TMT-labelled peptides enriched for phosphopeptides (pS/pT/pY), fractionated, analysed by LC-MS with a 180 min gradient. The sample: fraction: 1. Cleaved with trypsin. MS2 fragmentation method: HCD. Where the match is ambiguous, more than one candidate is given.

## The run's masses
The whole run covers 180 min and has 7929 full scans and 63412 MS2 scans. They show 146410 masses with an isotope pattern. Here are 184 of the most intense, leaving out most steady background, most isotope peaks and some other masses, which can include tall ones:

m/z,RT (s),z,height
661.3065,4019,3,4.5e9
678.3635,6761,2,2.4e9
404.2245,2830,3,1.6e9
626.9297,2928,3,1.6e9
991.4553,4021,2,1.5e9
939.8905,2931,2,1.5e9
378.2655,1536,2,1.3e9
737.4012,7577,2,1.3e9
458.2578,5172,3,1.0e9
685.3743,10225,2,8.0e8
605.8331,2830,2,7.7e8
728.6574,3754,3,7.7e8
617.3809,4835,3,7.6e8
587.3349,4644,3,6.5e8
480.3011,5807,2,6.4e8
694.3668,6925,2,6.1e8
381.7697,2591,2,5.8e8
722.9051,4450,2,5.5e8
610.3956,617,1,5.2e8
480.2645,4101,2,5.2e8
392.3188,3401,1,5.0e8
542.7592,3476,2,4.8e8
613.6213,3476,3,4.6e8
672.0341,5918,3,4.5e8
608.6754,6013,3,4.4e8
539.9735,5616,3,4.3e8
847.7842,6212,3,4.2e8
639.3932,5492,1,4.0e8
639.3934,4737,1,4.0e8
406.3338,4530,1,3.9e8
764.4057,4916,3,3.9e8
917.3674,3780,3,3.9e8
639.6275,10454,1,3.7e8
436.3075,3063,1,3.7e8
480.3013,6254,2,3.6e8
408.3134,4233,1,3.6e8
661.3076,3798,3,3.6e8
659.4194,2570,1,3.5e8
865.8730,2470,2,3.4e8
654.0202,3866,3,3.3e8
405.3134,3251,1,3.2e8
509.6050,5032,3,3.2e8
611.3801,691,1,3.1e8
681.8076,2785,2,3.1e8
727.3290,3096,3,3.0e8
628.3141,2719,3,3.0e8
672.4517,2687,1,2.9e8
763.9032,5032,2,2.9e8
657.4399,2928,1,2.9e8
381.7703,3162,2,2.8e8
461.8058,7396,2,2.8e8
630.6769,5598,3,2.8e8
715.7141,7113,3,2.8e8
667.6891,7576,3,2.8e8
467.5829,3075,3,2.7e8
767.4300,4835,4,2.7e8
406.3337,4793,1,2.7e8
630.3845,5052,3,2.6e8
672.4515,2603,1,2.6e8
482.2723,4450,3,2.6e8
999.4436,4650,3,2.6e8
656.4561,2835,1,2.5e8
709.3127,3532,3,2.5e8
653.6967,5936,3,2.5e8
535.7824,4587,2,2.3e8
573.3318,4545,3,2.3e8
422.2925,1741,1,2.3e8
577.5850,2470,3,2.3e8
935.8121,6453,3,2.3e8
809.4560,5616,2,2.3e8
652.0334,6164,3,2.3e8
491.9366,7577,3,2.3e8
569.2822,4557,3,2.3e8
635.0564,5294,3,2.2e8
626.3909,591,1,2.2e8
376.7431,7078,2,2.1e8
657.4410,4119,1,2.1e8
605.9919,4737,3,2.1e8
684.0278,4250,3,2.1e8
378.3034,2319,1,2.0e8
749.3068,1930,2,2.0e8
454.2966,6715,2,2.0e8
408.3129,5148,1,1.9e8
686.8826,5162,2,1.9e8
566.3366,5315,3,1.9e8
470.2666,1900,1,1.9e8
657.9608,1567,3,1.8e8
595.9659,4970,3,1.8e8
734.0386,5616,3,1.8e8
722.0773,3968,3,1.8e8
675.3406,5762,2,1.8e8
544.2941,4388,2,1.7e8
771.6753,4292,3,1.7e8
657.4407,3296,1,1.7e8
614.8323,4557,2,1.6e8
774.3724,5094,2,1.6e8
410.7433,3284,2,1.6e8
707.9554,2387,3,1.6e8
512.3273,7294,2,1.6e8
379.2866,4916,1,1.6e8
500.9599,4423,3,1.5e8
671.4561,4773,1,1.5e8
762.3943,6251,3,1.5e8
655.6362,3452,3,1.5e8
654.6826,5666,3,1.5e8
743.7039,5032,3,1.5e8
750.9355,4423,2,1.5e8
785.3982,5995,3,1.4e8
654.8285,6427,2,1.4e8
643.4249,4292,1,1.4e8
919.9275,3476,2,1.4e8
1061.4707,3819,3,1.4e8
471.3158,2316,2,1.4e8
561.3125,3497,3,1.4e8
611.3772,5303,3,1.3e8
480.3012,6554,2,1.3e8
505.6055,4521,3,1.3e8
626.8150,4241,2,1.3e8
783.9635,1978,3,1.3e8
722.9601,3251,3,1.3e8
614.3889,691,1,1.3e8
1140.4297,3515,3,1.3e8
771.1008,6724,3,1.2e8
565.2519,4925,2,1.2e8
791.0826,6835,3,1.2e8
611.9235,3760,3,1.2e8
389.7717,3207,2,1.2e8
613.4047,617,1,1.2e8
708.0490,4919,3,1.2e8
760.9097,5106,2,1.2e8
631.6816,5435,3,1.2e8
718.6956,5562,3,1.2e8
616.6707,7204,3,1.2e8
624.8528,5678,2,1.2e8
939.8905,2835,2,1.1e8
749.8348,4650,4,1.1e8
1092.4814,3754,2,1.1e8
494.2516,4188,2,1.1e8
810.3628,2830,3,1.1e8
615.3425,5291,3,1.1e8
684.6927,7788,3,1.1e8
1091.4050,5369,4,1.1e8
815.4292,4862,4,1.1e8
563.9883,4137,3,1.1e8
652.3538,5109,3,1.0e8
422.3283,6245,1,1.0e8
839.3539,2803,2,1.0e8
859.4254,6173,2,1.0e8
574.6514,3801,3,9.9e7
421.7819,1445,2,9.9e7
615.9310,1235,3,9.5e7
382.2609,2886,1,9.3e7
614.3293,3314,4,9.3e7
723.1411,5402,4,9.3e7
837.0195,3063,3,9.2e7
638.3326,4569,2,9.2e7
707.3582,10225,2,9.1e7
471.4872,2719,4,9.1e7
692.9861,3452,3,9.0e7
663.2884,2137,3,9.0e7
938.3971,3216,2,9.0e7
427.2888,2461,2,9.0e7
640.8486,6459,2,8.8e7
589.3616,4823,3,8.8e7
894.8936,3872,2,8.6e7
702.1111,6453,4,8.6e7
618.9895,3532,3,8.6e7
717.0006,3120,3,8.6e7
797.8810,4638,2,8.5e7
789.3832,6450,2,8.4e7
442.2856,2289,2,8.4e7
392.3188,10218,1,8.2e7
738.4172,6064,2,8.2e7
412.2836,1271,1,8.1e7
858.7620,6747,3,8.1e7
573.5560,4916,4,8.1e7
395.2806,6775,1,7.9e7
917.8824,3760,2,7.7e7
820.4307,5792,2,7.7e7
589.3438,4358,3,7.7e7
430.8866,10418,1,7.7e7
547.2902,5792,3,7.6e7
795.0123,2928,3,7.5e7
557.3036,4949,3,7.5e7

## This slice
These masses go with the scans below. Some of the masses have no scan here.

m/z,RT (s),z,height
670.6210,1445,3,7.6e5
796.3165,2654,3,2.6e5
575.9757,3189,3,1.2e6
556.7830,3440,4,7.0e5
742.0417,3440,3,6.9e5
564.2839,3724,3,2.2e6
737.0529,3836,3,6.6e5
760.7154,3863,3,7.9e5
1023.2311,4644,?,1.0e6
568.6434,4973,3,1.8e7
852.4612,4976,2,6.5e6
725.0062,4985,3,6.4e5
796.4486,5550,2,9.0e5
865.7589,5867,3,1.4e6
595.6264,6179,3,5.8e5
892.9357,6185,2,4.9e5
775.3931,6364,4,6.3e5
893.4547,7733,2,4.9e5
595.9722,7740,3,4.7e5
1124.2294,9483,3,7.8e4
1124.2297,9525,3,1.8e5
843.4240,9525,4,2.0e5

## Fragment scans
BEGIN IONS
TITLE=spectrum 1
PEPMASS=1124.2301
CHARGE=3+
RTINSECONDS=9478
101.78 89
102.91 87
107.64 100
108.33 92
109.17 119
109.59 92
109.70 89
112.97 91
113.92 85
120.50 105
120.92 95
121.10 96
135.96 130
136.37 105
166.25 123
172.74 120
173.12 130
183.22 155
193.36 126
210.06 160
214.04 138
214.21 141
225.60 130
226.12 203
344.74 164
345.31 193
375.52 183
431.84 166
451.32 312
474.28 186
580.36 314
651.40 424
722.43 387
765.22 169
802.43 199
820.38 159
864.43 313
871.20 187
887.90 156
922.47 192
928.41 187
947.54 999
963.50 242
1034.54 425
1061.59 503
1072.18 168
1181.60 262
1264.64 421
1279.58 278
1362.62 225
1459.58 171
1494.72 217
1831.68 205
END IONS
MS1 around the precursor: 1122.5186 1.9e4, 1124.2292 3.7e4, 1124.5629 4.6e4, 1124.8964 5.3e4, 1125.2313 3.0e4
Possible sequences:
1) [TMTpro]-S[Phospho]SGTASSVAFT[Phospho]PLQGLEIVNPQAAEK[TMTpro] [35%]
2) [TMTpro]-SSGTAS[Phospho]SVAFT[Phospho]PLQGLEIVNPQAAEK[TMTpro] [20%]
3) [TMTpro]-SSGTASS[Phospho]VAFT[Phospho]PLQGLEIVNPQAAEK[TMTpro] [15%]
4) [TMTpro]-SS[Phospho]GTASSVAFT[Phospho]PLQGLEIVNPQAAEK[TMTpro] [10%]
The doubt is over which residue is modified.
Marked peaks under the best match: internal-PQ 226.12, y1 451.32, y6++ 474.28, y2 580.36, y3 651.40, y4 722.43, b7-H3PO4 864.43, y6 947.54, b8-H3PO4 963.50, b9-H3PO4 1034.54, y7 1061.59, b10-H3PO4 1181.60, b10 1279.58, b11-H3PO4 1362.62

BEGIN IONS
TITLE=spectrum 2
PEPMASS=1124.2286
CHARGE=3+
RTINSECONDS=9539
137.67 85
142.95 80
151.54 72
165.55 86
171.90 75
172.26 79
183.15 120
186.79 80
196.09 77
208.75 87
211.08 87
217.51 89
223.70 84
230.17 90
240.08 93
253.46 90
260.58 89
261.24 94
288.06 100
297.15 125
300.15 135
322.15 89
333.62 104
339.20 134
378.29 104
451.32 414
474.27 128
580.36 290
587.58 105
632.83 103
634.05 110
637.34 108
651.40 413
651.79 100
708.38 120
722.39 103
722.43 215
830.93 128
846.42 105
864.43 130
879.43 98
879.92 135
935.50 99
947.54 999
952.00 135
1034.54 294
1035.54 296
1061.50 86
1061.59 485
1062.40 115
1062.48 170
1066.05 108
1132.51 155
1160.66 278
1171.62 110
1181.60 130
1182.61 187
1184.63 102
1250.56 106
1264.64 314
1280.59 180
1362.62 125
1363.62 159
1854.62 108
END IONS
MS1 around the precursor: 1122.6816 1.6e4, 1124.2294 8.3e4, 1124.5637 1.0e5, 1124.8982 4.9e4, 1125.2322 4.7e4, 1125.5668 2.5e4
Possible sequences:
1) [TMTpro]-SSGTASS[Phospho]VAFT[Phospho]PLQGLEIVNPQAAEK[TMTpro] [50%]
2) [TMTpro]-SSGTAS[Phospho]SVAFT[Phospho]PLQGLEIVNPQAAEK[TMTpro] [45%]
The doubt is over which residue is modified.
Marked peaks under the best match: internal-PQA 297.15, internal-GLE 300.15, internal-PLQ 339.20, y1 451.32, y6++ 474.27, y2 580.36, b4 637.34, y3 651.40, b5 708.38, y4 722.43, b7-H3PO4 864.43, y6 947.54, b9-H3PO4 1034.54, b9-H3PO4 13C 1035.54, y7 1061.59, b9 1132.51, y8 1160.66, b10-H3PO4 1181.60, b10-H3PO4 13C 1182.61, b11-H3PO4 1362.62, b11-H3PO4 13C 1363.62

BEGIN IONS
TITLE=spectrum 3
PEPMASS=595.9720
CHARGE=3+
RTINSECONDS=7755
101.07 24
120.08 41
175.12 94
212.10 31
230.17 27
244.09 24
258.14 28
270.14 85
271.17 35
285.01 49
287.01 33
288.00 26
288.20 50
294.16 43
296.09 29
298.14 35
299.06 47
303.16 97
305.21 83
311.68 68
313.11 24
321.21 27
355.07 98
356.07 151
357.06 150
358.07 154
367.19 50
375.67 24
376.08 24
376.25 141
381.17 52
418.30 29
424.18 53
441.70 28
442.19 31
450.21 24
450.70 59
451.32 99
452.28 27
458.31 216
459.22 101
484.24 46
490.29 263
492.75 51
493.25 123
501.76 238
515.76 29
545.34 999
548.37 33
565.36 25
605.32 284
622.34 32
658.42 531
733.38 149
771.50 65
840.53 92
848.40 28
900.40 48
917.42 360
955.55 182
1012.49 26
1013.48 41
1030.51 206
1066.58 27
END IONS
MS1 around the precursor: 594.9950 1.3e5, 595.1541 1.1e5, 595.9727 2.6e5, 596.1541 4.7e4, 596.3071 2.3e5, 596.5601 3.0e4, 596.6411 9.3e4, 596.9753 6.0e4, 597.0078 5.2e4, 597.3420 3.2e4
Possible sequences:
1) [TMTpro]-ANDQDS[Phospho]LISGILR [99%]
Marked peaks: imm. Q 101.07, y1 175.12, internal-DQ 244.09, internal-ISG 258.14, y2-NH3 271.17, y2 288.20, cleaved tag 305.21, b1 376.25, y4 458.31, b2 490.29, y5 545.34, b3 605.32, y6 658.42, b4 733.38, y7 771.50, y8-H3PO4 840.53, b5 848.40, b6-H3PO4 917.42, y9-H3PO4 955.55, b7-H3PO4 1030.51

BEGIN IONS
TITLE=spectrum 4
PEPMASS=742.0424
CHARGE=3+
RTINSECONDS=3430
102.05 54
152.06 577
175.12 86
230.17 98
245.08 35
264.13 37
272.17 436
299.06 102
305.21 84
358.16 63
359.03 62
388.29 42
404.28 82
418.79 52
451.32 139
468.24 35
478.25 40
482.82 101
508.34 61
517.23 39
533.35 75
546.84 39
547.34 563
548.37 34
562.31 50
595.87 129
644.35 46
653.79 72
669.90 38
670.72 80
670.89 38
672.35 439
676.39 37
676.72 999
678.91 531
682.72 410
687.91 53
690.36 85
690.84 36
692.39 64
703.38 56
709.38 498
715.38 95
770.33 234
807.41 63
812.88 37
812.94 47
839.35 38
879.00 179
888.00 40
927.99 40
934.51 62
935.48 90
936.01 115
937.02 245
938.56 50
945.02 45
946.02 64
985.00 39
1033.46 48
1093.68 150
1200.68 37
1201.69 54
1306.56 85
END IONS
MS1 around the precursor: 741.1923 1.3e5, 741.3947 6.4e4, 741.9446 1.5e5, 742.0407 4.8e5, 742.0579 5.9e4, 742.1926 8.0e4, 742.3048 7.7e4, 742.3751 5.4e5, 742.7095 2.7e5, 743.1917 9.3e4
Possible sequences:
1) [TMTpro]-VK[TMTpro]QEPPS[Phospho]PPHS[Phospho]PR [99%]
Marked peaks: imm. E 102.05, y1 175.12, y2 272.17, cleaved tag 305.21, b1 404.28, b2++ 418.79, y4-H3PO4 478.25, b3++ 482.82, y9-H3PO4++ 517.23, b4++ 547.34, b5++ 595.87, y6-H3PO4 672.35, b7-H3PO4++ 678.91, precursor-H3PO4+++ 709.38, y6 770.33, y7-H3PO4 839.35, b11-H3PO4++ 927.99, y9-H3PO4 1033.46, b4 1093.68

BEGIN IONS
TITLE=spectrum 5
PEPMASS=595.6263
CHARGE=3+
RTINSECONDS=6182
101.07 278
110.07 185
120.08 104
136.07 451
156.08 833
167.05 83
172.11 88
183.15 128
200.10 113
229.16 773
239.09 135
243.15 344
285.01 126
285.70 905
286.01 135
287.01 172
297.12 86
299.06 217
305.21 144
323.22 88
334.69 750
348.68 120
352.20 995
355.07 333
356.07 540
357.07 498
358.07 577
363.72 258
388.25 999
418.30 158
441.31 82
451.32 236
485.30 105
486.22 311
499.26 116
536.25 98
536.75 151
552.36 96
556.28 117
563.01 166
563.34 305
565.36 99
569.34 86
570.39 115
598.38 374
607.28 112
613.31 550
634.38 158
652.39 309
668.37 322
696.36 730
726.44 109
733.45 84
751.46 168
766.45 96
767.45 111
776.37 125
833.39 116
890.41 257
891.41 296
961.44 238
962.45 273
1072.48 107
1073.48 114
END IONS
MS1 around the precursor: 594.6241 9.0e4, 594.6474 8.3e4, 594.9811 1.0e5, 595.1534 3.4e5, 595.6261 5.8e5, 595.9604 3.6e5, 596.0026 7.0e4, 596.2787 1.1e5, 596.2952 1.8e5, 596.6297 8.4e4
Possible sequences:
1) [TMTpro]-T[Phospho]PIQAGGYGGFPVH [99%]
Marked peaks: imm. Q 101.07, imm. H 110.07, imm. F 120.08, imm. Y 136.07, y1 156.08, cleaved tag 305.21, y3 352.20, b2-H3PO4 485.30, b1 486.22, y4 499.26, y5 556.28, b3-H3PO4 598.38, y6 613.31, a3 668.37, b3 696.36, b4-H3PO4 726.44, y7 776.37, y8 833.39, y9 890.41, y10 961.44, y10 13C 962.45, y11-NH3 1072.48, y11-NH3 13C 1073.48

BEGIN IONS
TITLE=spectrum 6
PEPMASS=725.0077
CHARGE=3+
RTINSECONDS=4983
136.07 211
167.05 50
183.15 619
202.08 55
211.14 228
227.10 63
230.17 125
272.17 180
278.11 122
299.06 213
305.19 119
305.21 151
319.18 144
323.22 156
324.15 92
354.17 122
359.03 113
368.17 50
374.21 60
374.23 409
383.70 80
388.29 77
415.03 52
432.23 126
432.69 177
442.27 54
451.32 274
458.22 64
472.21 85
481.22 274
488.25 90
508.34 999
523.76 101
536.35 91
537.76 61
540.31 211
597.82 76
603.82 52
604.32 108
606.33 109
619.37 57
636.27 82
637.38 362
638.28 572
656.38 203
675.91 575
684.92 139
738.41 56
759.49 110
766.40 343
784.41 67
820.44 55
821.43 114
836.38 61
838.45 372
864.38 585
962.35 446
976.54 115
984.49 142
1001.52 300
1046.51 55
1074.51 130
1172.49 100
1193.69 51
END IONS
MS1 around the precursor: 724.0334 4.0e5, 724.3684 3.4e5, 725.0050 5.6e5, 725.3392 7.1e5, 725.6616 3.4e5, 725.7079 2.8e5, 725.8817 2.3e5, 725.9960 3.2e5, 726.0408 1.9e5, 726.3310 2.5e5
Possible sequences:
1) [TMTpro]-S[Phospho]PS[Phospho]PEPIYNSEGK[TMTpro] [99%]
Marked peaks: imm. Y 136.07, internal-PI-CO 183.15, internal-NS 202.08, internal-PI 211.14, internal-PE 227.10, internal-YN 278.11, cleaved tag 305.21, internal-PEP 324.15, internal-PIY 374.21, y1 451.32, b1 472.21, internal-PIYN 488.25, y2 508.34, y8-NH3++ 597.82, y8++ 606.33, y3-H2O 619.37, y3 637.38, b3-H3PO4 638.28, y5-H2O 820.44, y5-NH3 821.43, y5 838.45, b5-H3PO4 864.38, b5 962.35, y6-NH3 984.49, y6 1001.52, b7-H3PO4 1074.51, b7 1172.49

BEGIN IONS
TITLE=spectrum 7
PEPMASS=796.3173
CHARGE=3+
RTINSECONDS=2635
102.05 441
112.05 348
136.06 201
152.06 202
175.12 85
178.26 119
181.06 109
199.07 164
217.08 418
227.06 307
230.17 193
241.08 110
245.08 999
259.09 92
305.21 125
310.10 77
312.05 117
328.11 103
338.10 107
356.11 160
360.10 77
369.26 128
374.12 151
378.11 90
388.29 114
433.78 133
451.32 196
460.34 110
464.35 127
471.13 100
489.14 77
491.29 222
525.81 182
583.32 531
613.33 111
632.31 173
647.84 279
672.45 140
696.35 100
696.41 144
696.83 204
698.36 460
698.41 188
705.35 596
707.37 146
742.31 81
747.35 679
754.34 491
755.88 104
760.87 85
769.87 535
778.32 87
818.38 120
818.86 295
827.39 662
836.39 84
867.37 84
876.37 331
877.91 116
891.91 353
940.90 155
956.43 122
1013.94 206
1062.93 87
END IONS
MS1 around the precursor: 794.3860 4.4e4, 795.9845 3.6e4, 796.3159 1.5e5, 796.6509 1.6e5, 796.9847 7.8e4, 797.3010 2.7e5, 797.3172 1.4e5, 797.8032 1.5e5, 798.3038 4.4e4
Possible sequences:
1) [TMTpro]-K[TMTpro]EDS[Phospho]DEDEDEEDED [99%]
Marked peaks: imm. E 102.05, internal-EE-H2O 241.08, y2-H2O 245.08, internal-EE 259.09, cleaved tag 305.21, internal-EDE-H2O 356.11, y3-H2O 360.10, b1++ 369.26, internal-EDE 374.12, y3 378.11, b2++ 433.78, y4-H2O 489.14, b3++ 491.29, b4-H3PO4++ 525.81, b5-H3PO4++ 583.32, b5++ 632.31, b6-H3PO4++ 647.84, b6++ 696.83, b7-H3PO4++ 705.35, b7++ 754.34, b8-H3PO4++ 769.87, b8++ 818.86, b9-H3PO4++ 827.39, b9-H2O++ 867.37, b9++ 876.37, b10-H3PO4++ 891.91, b10++ 940.90, b11-H3PO4++ 956.43, b12-H3PO4++ 1013.94, b12++ 1062.93

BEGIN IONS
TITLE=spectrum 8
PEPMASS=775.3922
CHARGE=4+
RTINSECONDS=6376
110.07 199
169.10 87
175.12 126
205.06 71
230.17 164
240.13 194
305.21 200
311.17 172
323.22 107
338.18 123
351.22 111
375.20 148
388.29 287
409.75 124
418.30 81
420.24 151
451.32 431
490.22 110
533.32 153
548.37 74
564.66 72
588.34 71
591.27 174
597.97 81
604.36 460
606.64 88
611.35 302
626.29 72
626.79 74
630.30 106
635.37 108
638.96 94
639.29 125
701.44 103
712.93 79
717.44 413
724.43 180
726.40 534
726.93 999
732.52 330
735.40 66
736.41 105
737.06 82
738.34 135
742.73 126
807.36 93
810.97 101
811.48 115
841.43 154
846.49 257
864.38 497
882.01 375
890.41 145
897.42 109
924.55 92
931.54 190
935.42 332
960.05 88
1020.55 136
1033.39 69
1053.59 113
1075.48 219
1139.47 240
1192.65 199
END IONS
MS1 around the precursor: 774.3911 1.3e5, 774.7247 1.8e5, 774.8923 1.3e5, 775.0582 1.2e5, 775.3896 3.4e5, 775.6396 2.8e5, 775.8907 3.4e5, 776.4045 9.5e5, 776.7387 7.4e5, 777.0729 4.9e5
Possible sequences:
1) [TMTpro]-DIAITSDK[TMTpro]PAAAVGM[Oxidation]AGS[Phospho]FTDAER [90%]
Marked peaks: internal-PA 169.10, y1 175.12, internal-GM[Oxidation] 205.06, internal-PAA 240.13, cleaved tag 305.21, internal-PAAA 311.17, y3 375.20, b1 420.24, y4 490.22, b2 533.32, y5 591.27, b3 604.36, internal-SDK[TMTpro] 635.37, b4 717.44, b8++ 726.93, internal-TSDK[TMTpro] 736.41, y6 738.34, y7-H3PO4 807.36, b10++ 810.97, b10++ 13C 811.48, b11++ 846.49, y8-H3PO4 864.38, b12++ 882.01, b13++ 931.54, y9-H3PO4 935.42, b14++ 960.05, b7 1020.55, y9 1033.39, y11-H3PO4 1139.47

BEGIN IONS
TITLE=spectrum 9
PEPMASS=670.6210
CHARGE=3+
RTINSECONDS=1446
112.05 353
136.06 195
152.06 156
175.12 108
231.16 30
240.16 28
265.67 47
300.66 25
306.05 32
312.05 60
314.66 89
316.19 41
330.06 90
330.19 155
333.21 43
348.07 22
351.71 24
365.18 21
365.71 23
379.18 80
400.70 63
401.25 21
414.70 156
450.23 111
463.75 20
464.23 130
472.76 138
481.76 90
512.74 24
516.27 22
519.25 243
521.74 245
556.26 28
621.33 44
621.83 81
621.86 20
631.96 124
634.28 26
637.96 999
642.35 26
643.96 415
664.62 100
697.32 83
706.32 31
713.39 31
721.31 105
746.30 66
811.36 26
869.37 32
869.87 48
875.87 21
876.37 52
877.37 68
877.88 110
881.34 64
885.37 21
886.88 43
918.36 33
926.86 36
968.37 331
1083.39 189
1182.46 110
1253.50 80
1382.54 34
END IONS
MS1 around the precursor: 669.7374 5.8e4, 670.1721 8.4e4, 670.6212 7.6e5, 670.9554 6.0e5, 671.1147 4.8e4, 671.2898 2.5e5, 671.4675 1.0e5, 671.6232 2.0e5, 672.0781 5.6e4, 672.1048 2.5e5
Possible sequences:
1) [TMTpro]-RS[Phospho]EAVDSC[Carbamidomethyl]SDSQER [99%]
Marked peaks: y1 175.12, b1++ 231.16, b2-H3PO4++ 265.67, b2++ 314.66, b3-H3PO4++ 330.19, b4-H3PO4++ 365.71, b3++ 379.18, b4++ 414.70, b5++ 464.23, b6-H3PO4++ 472.76, b6-H2O++ 512.74, b7-H3PO4++ 516.27, y4 519.25, b6++ 521.74, b7-H2O++ 556.26, y5 634.28, precursor-H3PO4+++ 637.96, precursor-H2O+++ 664.62, b10-H3PO4++ 697.32, y6 721.31, b10++ 746.30, b4-NH3 811.36, b13-H3PO4++ 869.37, b13-H3PO4++ 13C 869.87, y7 881.34, y8 968.37, y9 1083.39, y10 1182.46, y11 1253.50, y12 1382.54

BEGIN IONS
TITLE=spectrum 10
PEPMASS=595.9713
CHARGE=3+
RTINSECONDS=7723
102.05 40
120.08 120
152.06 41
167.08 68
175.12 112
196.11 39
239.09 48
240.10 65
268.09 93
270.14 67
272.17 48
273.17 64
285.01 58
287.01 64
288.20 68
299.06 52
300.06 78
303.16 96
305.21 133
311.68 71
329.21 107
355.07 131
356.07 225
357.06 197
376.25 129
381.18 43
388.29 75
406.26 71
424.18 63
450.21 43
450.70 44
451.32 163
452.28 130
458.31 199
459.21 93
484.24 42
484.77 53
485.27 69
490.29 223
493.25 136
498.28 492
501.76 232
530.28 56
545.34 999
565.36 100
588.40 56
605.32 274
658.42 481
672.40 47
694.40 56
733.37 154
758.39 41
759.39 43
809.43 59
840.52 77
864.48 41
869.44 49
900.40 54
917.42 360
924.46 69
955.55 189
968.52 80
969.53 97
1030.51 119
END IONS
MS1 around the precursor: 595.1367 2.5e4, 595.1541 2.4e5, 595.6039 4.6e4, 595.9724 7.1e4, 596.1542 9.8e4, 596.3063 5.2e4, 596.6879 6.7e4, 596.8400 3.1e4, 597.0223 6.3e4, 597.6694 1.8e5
Same precursor as scan 3. The peaks in common include scan 3's b2, b3, b4, y1, y2, y4, y5 and y6.
Possible sequences:
1) [TMTpro]-ANDQDS[Phospho]LISGILR [99%]
Marked peaks: y1 175.12, y5++ 273.17, y2 288.20, cleaved tag 305.21, b1 376.25, y4 458.31, b2 490.29, y5 545.34, b3 605.32, y6 658.42, b4 733.37, y8-H3PO4 840.52, b6-H3PO4 917.42, y9-H3PO4 955.55, b7-H3PO4 1030.51

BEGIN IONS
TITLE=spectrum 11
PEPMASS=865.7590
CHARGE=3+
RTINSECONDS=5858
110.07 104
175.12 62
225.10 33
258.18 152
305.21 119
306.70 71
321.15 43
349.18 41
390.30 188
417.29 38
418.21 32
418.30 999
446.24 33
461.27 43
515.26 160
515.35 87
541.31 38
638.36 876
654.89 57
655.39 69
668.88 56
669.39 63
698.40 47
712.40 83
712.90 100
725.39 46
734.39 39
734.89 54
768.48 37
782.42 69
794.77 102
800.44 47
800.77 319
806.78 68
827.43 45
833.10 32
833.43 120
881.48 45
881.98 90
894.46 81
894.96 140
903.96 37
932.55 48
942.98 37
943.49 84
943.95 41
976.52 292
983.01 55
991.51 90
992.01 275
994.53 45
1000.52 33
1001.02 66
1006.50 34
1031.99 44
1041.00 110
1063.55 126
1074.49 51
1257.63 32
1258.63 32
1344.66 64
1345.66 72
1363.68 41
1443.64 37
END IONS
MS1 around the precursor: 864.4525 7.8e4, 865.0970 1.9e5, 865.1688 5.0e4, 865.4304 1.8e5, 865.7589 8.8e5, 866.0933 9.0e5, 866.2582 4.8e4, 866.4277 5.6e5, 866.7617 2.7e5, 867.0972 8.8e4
Possible sequences:
1) [TMTpro]-LPPPPGS[Phospho]PLGHSPT[Phospho]ASPPPTAR [40%]
2) [TMTpro]-LPPPPGS[Phospho]PLGHSPTAS[Phospho]PPPTAR [35%]
3) [TMTpro]-LPPPPGS[Phospho]PLGHS[Phospho]PTASPPPTAR [10%]
The doubt is over which residue is modified.
Marked peaks under the best match: imm. H 110.07, y1 175.12, internal-HS 225.10, cleaved tag 305.21, internal-PPPG 349.18, a1 390.30, b1 418.30, internal-PPPPG 446.24, b2 515.35, y5 541.31, y6 638.36, b11-H3PO4++ 668.88, b11-H3PO4++ 13C 669.39, b12-H3PO4++ 712.40, b12-H3PO4++ 13C 712.90, y7 725.39, y15-H3PO4++ 734.39, y15-H3PO4++ 13C 734.89, precursor-H3PO4+++ 833.10, b7-H3PO4 932.55, y10-H3PO4 976.52, y11-H3PO4 1063.55, y10 1074.49, y13-H3PO4 1257.63, y13-H3PO4 13C 1258.63

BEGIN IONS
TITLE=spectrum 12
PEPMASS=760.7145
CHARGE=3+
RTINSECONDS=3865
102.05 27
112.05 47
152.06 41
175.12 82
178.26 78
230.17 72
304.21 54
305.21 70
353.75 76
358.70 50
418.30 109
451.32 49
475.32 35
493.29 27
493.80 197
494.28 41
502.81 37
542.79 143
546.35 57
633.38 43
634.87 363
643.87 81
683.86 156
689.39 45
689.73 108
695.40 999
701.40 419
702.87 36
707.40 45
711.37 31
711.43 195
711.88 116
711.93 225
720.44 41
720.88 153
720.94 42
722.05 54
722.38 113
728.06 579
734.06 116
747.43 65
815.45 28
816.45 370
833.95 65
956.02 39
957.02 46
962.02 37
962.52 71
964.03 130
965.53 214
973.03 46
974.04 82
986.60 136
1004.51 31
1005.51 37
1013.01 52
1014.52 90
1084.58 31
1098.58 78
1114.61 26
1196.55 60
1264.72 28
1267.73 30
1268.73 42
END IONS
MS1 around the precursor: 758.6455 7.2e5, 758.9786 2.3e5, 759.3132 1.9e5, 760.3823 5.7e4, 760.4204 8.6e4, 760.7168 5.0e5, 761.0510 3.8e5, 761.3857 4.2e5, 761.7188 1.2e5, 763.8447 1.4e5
Possible sequences:
1) [TMTpro]-LGASNS[Phospho]PGQPNS[Phospho]VK[TMTpro]R [99%]
Marked peaks: y1 175.12, y2++ 304.21, cleaved tag 305.21, y3++ 353.75, b1 418.30, b2 475.32, y6-H3PO4++ 493.80, y6++ 542.79, b3 546.35, b4 633.38, y9-H3PO4++ 634.87, y9++ 683.86, precursor-H3PO4+++ 728.06, b5 747.43, b6-H3PO4 816.45, y6-H3PO4 986.60, y6 1084.58, b9-H3PO4 1098.58, b9 1196.55, y9-H3PO4 1268.73

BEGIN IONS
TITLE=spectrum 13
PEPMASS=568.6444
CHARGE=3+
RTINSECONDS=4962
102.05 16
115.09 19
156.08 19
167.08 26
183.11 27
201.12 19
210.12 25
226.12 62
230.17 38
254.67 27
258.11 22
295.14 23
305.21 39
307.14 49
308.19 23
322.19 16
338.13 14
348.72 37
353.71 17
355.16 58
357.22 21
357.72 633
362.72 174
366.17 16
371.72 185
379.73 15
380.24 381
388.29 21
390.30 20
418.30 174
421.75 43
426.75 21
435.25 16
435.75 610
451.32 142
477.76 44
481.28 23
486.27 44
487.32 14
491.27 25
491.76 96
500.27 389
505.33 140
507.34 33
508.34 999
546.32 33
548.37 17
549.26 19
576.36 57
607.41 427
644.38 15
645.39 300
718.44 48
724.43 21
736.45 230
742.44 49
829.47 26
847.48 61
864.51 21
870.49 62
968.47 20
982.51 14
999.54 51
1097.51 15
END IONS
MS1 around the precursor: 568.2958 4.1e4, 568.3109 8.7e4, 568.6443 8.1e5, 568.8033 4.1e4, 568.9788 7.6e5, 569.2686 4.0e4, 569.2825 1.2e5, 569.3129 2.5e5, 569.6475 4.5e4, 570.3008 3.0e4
Possible sequences:
1) [TMTpro]-LSAS[Phospho]PQEVGK[TMTpro] [99%]
Marked peaks: imm. E 102.05, internal-PQ 226.12, y2++ 254.67, internal-QE 258.11, cleaved tag 305.21, internal-PQE 355.16, a1 390.30, b1 418.30, y1 451.32, y6++ 481.28, b2-H2O 487.32, b2 505.33, y2 508.34, a3 548.37, b3 576.36, y3 607.41, b4-H3PO4 645.39, y4-H2O 718.44, y4 736.45, b5-H3PO4 742.44, y5-NH3 847.48, y5 864.51, b6-H3PO4 870.49, b6 968.47, b7-H3PO4 999.54, b7 1097.51

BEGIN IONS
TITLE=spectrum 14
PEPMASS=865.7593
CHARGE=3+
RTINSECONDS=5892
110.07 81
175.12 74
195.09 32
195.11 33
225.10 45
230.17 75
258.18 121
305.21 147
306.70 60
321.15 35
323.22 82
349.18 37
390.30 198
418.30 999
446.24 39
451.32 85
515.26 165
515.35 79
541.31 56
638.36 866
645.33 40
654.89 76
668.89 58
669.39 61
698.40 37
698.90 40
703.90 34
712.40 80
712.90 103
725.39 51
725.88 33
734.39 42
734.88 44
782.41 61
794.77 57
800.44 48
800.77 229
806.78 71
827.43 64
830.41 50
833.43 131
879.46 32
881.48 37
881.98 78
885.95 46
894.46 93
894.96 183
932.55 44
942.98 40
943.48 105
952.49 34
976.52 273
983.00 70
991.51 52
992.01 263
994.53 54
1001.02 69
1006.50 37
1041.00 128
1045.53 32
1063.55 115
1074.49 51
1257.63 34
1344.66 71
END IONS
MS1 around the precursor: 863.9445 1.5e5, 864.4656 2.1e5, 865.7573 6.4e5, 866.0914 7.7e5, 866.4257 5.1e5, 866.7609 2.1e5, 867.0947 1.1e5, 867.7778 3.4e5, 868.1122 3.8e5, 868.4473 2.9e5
Possible sequences:
1) [TMTpro]-LPPPPGS[Phospho]PLGHSPTAS[Phospho]PPPTAR [40%]
2) [TMTpro]-LPPPPGS[Phospho]PLGHSPT[Phospho]ASPPPTAR [40%]
The doubt is over which residue is modified.
Marked peaks under the best match: imm. H 110.07, y1 175.12, internal-GH 195.09, internal-PP 195.11, internal-HS 225.10, cleaved tag 305.21, internal-PPPG 349.18, a1 390.30, b1 418.30, internal-PPPPG 446.24, b2 515.35, y5 541.31, y6 638.36, b11-H3PO4++ 668.89, b11-H3PO4++ 13C 669.39, b12-H3PO4++ 712.40, b12-H3PO4++ 13C 712.90, y15-H3PO4++ 734.39, y15-H3PO4++ 13C 734.88, y9-H3PO4 879.46, b7-H3PO4 932.55, y10-H3PO4 976.52, y11-H3PO4 1063.55, y10 1074.49, y13-H3PO4 1257.63

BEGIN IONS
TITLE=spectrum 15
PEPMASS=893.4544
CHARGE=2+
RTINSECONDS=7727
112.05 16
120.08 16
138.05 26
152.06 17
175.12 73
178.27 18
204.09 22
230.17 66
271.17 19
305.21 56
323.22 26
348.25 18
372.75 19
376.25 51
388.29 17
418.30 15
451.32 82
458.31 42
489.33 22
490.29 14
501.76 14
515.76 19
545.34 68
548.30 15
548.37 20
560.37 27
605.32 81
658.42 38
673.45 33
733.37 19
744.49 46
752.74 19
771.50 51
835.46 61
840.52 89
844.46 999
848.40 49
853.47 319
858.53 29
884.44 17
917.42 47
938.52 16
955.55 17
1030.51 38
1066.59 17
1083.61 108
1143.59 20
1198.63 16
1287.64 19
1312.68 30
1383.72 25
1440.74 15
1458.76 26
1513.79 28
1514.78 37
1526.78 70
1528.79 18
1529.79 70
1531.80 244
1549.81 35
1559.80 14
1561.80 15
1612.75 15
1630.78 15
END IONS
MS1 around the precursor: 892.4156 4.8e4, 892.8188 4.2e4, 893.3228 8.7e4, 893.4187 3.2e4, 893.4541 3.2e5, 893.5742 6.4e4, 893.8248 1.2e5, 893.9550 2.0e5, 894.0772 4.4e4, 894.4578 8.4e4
The same neutral mass as scan 3, at another charge and at about the same time. Recurring here: scan 3's b3, b4, b5, y1, y4, y5, y6 and y7.
Possible sequences:
1) [TMTpro]-ANDQDS[Phospho]LISGILR [99%]
Marked peaks: y1 175.12, y2-NH3 271.17, cleaved tag 305.21, a1 348.25, b1 376.25, y4 458.31, b2 490.29, y5 545.34, b3 605.32, y6 658.42, b4 733.37, y7 771.50, y8-H3PO4 840.52, precursor-H3PO4++ 844.46, b5 848.40, precursor-H2O++ 884.44, b6-H3PO4 917.42, y9-H3PO4 955.55, b7-H3PO4 1030.51, y10-H3PO4 1083.61, b8-H3PO4 1143.59, y11-H3PO4 1198.63, b10-H3PO4 1287.64, y12-H3PO4 1312.68

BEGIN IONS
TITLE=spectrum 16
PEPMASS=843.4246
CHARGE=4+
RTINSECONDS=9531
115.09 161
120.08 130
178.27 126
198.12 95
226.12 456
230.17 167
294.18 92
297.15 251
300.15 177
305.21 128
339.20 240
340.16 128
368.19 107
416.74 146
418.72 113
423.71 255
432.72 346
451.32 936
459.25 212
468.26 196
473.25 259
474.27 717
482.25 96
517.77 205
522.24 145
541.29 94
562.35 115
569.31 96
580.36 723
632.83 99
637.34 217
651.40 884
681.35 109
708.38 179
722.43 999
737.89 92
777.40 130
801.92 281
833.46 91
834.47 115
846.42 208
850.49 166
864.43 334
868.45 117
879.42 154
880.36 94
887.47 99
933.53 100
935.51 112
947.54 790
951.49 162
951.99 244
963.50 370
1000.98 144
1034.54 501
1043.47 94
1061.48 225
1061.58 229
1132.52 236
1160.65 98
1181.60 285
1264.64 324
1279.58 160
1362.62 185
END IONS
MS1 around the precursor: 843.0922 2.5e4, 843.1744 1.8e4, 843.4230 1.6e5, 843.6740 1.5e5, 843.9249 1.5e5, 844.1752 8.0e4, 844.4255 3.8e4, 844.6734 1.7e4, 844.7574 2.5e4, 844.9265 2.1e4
Possible sequences:
1) [TMTpro]-SSGTAS[Phospho]SVAFT[Phospho]PLQGLEIVNPQAAEK[TMTpro] [90%]
2) [TMTpro]-SSGTASS[Phospho]VAFT[Phospho]PLQGLEIVNPQAAEK[TMTpro] [5%]
The doubt is over which residue is modified.
Marked peaks under the best match: imm. F 120.08, internal-PQ-CO 198.12, internal-PQ 226.12, internal-PQA 297.15, internal-GLE 300.15, cleaved tag 305.21, internal-PLQ 339.20, internal-NPQ 340.16, internal-PQAA 368.19, y5-H2O++ 416.74, y1 451.32, y6++ 474.27, y2-H2O 562.35, y2 580.36, b4 637.34, y3 651.40, b5 708.38, y4 722.43, b6-H3PO4 777.40, y5-NH3 833.46, y5 850.49, b7-H3PO4 864.43, y6 947.54, b8-H3PO4 963.50, b9-H3PO4 1034.54, b8-H2O 1043.47, b8 1061.48, y7 1061.58, b9 1132.52, y8 1160.65, b10-H3PO4 1181.60, b10 1279.58, b11-H3PO4 1362.62

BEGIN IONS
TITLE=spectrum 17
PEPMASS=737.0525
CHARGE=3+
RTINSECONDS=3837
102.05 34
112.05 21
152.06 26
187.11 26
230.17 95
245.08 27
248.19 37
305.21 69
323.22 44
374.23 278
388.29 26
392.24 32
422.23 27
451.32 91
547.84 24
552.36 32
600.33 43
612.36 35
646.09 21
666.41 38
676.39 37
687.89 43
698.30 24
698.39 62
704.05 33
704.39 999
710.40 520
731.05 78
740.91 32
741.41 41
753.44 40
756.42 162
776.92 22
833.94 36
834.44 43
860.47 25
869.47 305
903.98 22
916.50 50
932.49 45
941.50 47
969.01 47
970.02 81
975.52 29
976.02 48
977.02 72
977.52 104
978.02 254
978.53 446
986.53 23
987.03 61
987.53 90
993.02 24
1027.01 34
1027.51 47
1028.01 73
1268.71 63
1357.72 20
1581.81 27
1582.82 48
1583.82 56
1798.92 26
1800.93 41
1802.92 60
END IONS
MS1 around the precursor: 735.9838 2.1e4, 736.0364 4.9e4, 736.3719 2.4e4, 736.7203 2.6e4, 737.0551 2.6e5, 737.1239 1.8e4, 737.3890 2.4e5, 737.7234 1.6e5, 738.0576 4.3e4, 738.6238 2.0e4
Possible sequences:
1) [TMTpro]-S[Phospho]PESRPGVVYSNTK[TMTpro] [95%]
Marked peaks: imm. E 102.05, cleaved tag 305.21, b5-H3PO4++ 422.23, y1 451.32, y2 552.36, b3-H3PO4 600.33, y3 666.41, b3 698.30, precursor-H3PO4+++ 704.39, precursor-H2O+++ 731.05, y4 753.44, y11++ 756.42, y13-H2O++ 860.47, y13++ 869.47, y5 916.50, y9 1268.71

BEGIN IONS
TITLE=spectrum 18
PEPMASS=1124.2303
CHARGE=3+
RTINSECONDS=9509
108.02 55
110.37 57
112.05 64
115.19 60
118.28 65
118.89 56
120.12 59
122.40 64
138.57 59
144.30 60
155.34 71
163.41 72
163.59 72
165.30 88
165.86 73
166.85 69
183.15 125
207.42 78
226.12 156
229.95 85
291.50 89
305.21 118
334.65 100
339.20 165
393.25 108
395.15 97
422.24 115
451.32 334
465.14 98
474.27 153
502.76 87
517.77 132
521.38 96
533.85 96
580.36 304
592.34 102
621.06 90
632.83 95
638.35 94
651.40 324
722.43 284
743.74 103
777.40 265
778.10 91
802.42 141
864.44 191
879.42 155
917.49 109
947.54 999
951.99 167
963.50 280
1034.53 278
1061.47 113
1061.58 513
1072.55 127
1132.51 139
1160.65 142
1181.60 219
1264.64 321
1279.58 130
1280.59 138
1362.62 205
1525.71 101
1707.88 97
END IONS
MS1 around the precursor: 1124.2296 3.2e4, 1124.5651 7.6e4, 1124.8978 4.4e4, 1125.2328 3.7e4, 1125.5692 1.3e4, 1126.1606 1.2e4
Possible sequences:
1) [TMTpro]-S[Phospho]SGTASSVAFT[Phospho]PLQGLEIVNPQAAEK[TMTpro] [40%]
2) [TMTpro]-SSGTAS[Phospho]SVAFT[Phospho]PLQGLEIVNPQAAEK[TMTpro] [30%]
3) [TMTpro]-SSGTASS[Phospho]VAFT[Phospho]PLQGLEIVNPQAAEK[TMTpro] [10%]
4) [TMTpro]-SS[Phospho]GTASSVAFT[Phospho]PLQGLEIVNPQAAEK[TMTpro] [10%]
The doubt is over which residue is modified.
Marked peaks under the best match: internal-PQ 226.12, cleaved tag 305.21, internal-PLQ 339.20, y1 451.32, y6++ 474.27, y2 580.36, internal-PLQGLE 638.35, y3 651.40, y4 722.43, b6-H3PO4 777.40, b7-H3PO4 864.44, y6 947.54, b8-H3PO4 963.50, b9-H3PO4 1034.53, b8 1061.47, y7 1061.58, b9 1132.51, y8 1160.65, b10-H3PO4 1181.60, b10 1279.58, b10 13C 1280.59, b11-H3PO4 1362.62

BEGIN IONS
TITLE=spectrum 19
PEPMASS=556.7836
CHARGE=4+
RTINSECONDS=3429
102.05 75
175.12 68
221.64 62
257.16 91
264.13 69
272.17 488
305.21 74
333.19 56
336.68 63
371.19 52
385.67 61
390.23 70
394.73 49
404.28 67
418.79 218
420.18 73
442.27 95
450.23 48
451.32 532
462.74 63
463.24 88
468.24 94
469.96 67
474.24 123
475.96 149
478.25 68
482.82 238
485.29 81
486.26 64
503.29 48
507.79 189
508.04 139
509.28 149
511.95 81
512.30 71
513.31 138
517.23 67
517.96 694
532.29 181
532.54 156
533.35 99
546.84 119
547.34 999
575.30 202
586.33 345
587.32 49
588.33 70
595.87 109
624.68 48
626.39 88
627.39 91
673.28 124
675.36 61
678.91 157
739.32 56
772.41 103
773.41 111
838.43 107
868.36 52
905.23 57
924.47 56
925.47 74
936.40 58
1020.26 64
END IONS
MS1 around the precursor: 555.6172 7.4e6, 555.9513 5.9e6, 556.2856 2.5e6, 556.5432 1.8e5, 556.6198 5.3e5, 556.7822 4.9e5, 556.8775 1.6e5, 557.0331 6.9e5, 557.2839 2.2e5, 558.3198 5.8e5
Same neutral mass as scan 4, at another charge and at about the same time. Shared peaks include scan 4's b1, b2++, b3++, b4++, b5++, y1 and y2.
Possible sequences:
1) [TMTpro]-VK[TMTpro]QEPPS[Phospho]PPHS[Phospho]PR [99%]
Marked peaks: imm. E 102.05, y1 175.12, y2 272.17, cleaved tag 305.21, y6-H3PO4++ 336.68, y6++ 385.67, b1 404.28, b2++ 418.79, y7-H3PO4++ 420.18, y4-H3PO4 478.25, b3++ 482.82, y9-H3PO4++ 517.23, precursor-H3PO4++++ 532.29, precursor-H3PO4++++ 13C 532.54, b4++ 547.34, y5-H3PO4 575.30, b5++ 595.87, y5 673.28, b7-H3PO4++ 678.91, y8-H3PO4 936.40

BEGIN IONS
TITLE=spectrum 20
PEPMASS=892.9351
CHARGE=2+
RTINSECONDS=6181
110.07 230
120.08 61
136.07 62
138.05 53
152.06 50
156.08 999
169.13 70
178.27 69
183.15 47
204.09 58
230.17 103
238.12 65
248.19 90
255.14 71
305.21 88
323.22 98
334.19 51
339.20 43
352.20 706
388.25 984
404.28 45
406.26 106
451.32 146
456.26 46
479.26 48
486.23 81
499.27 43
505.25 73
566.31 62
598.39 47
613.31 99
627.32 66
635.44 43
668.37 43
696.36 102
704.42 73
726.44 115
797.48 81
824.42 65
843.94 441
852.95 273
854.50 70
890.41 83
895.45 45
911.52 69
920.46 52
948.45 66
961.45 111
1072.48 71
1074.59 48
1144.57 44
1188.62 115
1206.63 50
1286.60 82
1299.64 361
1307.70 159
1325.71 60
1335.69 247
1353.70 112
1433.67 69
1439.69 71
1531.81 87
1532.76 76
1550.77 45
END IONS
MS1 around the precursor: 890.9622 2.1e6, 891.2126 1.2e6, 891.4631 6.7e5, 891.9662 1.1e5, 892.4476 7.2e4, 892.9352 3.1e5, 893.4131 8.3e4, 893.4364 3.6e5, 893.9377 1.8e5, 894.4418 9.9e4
Same neutral mass as scan 5, at another charge and at about the same time. Shared peaks include scan 5's b1, b3, y1, y3, y4, y6, y9 and y10.
Possible sequences:
1) [TMTpro]-T[Phospho]PIQAGGYGGFPVH [99%]
Marked peaks: imm. H 110.07, imm. F 120.08, imm. Y 136.07, y1 156.08, y2 255.14, cleaved tag 305.21, y3-H2O 334.19, internal-PIQ 339.20, y3 352.20, b1 486.23, y4 499.27, b3-H3PO4 598.39, y6 613.31, a3 668.37, b3 696.36, b4-H3PO4 726.44, b5-H3PO4 797.48, b4 824.42, precursor-H3PO4++ 843.94, b6-H3PO4 854.50, y9 890.41, b5 895.45, b7-H3PO4 911.52, y10 961.45, y11-NH3 1072.48, b8-H3PO4 1074.59, b10-H3PO4 1188.62, b10 1286.60, y13 1299.64, b11-H3PO4 1335.69, b11 1433.67, b13-H3PO4 1531.81

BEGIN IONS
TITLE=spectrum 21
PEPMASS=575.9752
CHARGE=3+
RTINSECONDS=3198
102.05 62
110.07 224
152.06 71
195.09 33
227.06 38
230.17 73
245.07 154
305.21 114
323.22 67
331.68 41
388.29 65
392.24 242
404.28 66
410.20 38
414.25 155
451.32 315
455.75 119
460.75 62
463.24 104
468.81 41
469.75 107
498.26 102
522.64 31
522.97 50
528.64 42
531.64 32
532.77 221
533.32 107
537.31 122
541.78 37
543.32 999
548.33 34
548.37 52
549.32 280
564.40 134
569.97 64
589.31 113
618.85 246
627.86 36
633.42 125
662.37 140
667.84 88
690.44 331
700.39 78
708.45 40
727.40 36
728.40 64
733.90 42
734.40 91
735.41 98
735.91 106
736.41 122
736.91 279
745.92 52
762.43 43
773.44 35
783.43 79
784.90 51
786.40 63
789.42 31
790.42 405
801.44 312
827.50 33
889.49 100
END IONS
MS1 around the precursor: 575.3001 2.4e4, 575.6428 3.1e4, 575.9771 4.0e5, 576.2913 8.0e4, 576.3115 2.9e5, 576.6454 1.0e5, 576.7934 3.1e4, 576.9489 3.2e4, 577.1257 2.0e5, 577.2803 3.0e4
Possible sequences:
1) [TMTpro]-SPPGGTHGS[Phospho]LK[TMTpro] [99%]
Marked peaks: imm. H 110.07, internal-HG 195.09, cleaved tag 305.21, b1 392.24, internal-PPGGT 410.20, y5-H3PO4++ 414.25, y1 451.32, b7-H2O++ 460.75, y5++ 463.24, b7++ 469.75, b8++ 498.26, b9-H3PO4++ 532.77, precursor-H3PO4+++ 543.32, y2 564.40, precursor-H2O+++ 569.97, b10-H3PO4++ 589.31, y10-H3PO4++ 618.85, y3-H3PO4 633.42, y10++ 667.84, y4-H3PO4 690.44, b5 700.39, a6 773.44, b6-H2O 783.43, b6 801.44, y5-H3PO4 827.50

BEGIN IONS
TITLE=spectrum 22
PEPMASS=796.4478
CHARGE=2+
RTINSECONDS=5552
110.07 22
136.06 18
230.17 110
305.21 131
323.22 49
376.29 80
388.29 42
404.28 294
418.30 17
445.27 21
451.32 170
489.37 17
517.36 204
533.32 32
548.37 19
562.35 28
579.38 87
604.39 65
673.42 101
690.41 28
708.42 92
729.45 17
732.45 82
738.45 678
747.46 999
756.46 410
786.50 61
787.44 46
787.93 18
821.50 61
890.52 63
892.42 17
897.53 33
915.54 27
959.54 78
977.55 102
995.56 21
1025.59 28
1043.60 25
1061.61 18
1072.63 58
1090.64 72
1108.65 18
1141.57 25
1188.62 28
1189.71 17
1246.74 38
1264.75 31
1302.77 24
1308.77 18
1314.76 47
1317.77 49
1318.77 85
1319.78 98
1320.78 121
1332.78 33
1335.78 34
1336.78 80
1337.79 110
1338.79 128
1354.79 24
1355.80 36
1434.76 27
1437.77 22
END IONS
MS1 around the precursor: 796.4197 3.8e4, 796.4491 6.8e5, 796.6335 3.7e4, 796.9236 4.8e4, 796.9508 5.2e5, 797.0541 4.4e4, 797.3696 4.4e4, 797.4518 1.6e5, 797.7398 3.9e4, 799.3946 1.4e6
Possible sequences:
1) [TMTpro]-VISS[Phospho]IEQK[TMTpro] [50%]
2) [TMTpro]-VLSS[Phospho]IEQK[TMTpro] [50%]
Leucine and isoleucine cannot be told apart here.
Marked peaks under the best match: cleaved tag 305.21, a1 376.29, b1 404.28, y1 451.32, a2 489.37, b2 517.36, y2-NH3 562.35, y2 579.38, b3 604.39, b4-H3PO4 673.42, y3-H2O 690.41, y3 708.42, precursor-H3PO4++ 747.46, b5-H3PO4 786.50, precursor-H2O++ 787.44, precursor-NH3++ 787.93, y4 821.50, y5-H3PO4 890.52, b6-H3PO4 915.54, y6-H3PO4 977.55, b7-H3PO4 1043.60, y7-H3PO4 1090.64, b7 1141.57, y7 1188.62

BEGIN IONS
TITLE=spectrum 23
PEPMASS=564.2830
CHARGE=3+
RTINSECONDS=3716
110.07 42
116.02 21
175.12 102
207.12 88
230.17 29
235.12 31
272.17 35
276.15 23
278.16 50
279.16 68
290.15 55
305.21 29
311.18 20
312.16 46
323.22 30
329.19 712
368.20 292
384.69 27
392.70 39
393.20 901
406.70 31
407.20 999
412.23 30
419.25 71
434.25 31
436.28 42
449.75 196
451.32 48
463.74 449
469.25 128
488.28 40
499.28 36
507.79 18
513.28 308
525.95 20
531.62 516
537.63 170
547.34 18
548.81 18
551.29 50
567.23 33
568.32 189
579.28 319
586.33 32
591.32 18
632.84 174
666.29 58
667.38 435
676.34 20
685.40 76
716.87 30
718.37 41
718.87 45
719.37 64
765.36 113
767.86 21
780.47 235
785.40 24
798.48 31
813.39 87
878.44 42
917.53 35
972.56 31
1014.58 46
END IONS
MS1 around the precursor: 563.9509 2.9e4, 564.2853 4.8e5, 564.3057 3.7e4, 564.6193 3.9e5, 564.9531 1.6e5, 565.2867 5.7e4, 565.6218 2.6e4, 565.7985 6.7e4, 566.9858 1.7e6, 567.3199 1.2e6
Possible sequences:
1) [TMTpro]-NC[Carbamidomethyl]PHIVVGT[Phospho]PGR [99%]
Marked peaks: imm. H 110.07, y1 175.12, internal-PH-CO 207.12, internal-PH 235.12, cleaved tag 305.21, y3-H2O 311.18, y3-NH3 312.16, y3 329.19, b4++ 407.20, y4-H3PO4 412.23, b1 419.25, b5++ 463.74, y5-H3PO4 469.25, y10-H3PO4++ 507.79, b6++ 513.28, precursor-H3PO4+++ 531.62, a2 551.29, y5 567.23, y6-H3PO4 568.32, b2 579.28, b8++ 591.32, b9-H3PO4++ 632.84, y6 666.29, y7-H3PO4 667.38, b3 676.34, y7 765.36, y8-H3PO4 780.47, a4 785.40, b4 813.39, y8 878.44, y9-H3PO4 917.53, y10-H3PO4 1014.58

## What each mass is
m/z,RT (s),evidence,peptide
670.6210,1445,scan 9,[TMTpro]-RS[Phospho]EAVDSC[Carbamidomethyl]SDSQER
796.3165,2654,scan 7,[TMTpro]-K[TMTpro]EDS[Phospho]DEDEDEEDED
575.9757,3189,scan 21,[TMTpro]-SPPGGTHGS[Phospho]LK[TMTpro]
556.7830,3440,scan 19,[TMTpro]-VK[TMTpro]QEPPS[Phospho]PPHS[Phospho]PR
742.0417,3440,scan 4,[TMTpro]-VK[TMTpro]QEPPS[Phospho]PPHS[Phospho]PR
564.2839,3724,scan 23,[TMTpro]-NC[Carbamidomethyl]PHIVVGT[Phospho]PGR
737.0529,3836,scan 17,[TMTpro]-S[Phospho]PESRPGVVYSNTK[TMTpro]
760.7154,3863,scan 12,[TMTpro]-LGASNS[Phospho]PGQPNS[Phospho]VK[TMTpro]R
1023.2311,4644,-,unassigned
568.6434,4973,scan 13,[TMTpro]-LSAS[Phospho]PQEVGK[TMTpro]
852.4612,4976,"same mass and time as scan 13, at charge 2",[TMTpro]-LSAS[Phospho]PQEVGK[TMTpro]
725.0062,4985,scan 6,[TMTpro]-S[Phospho]PS[Phospho]PEPIYNSEGK[TMTpro]
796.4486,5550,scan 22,[TMTpro]-VISS[Phospho]IEQK[TMTpro] (I or L uncertain)
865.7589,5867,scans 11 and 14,[TMTpro]-LPPPPGS[Phospho]PLGHSPTAS[Phospho]PPPTAR (site uncertain)
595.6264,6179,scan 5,[TMTpro]-T[Phospho]PIQAGGYGGFPVH
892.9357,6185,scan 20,[TMTpro]-T[Phospho]PIQAGGYGGFPVH
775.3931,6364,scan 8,[TMTpro]-DIAITSDK[TMTpro]PAAAVGM[Oxidation]AGS[Phospho]FTDAER
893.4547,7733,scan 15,[TMTpro]-ANDQDS[Phospho]LISGILR
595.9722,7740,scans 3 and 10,[TMTpro]-ANDQDS[Phospho]LISGILR
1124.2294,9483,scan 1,[TMTpro]-S[Phospho]SGTASSVAFT[Phospho]PLQGLEIVNPQAAEK[TMTpro] (only a guess)
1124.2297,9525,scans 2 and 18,[TMTpro]-SSGTASS[Phospho]VAFT[Phospho]PLQGLEIVNPQAAEK[TMTpro] (site uncertain)
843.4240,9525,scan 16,[TMTpro]-SSGTAS[Phospho]SVAFT[Phospho]PLQGLEIVNPQAAEK[TMTpro] (site uncertain)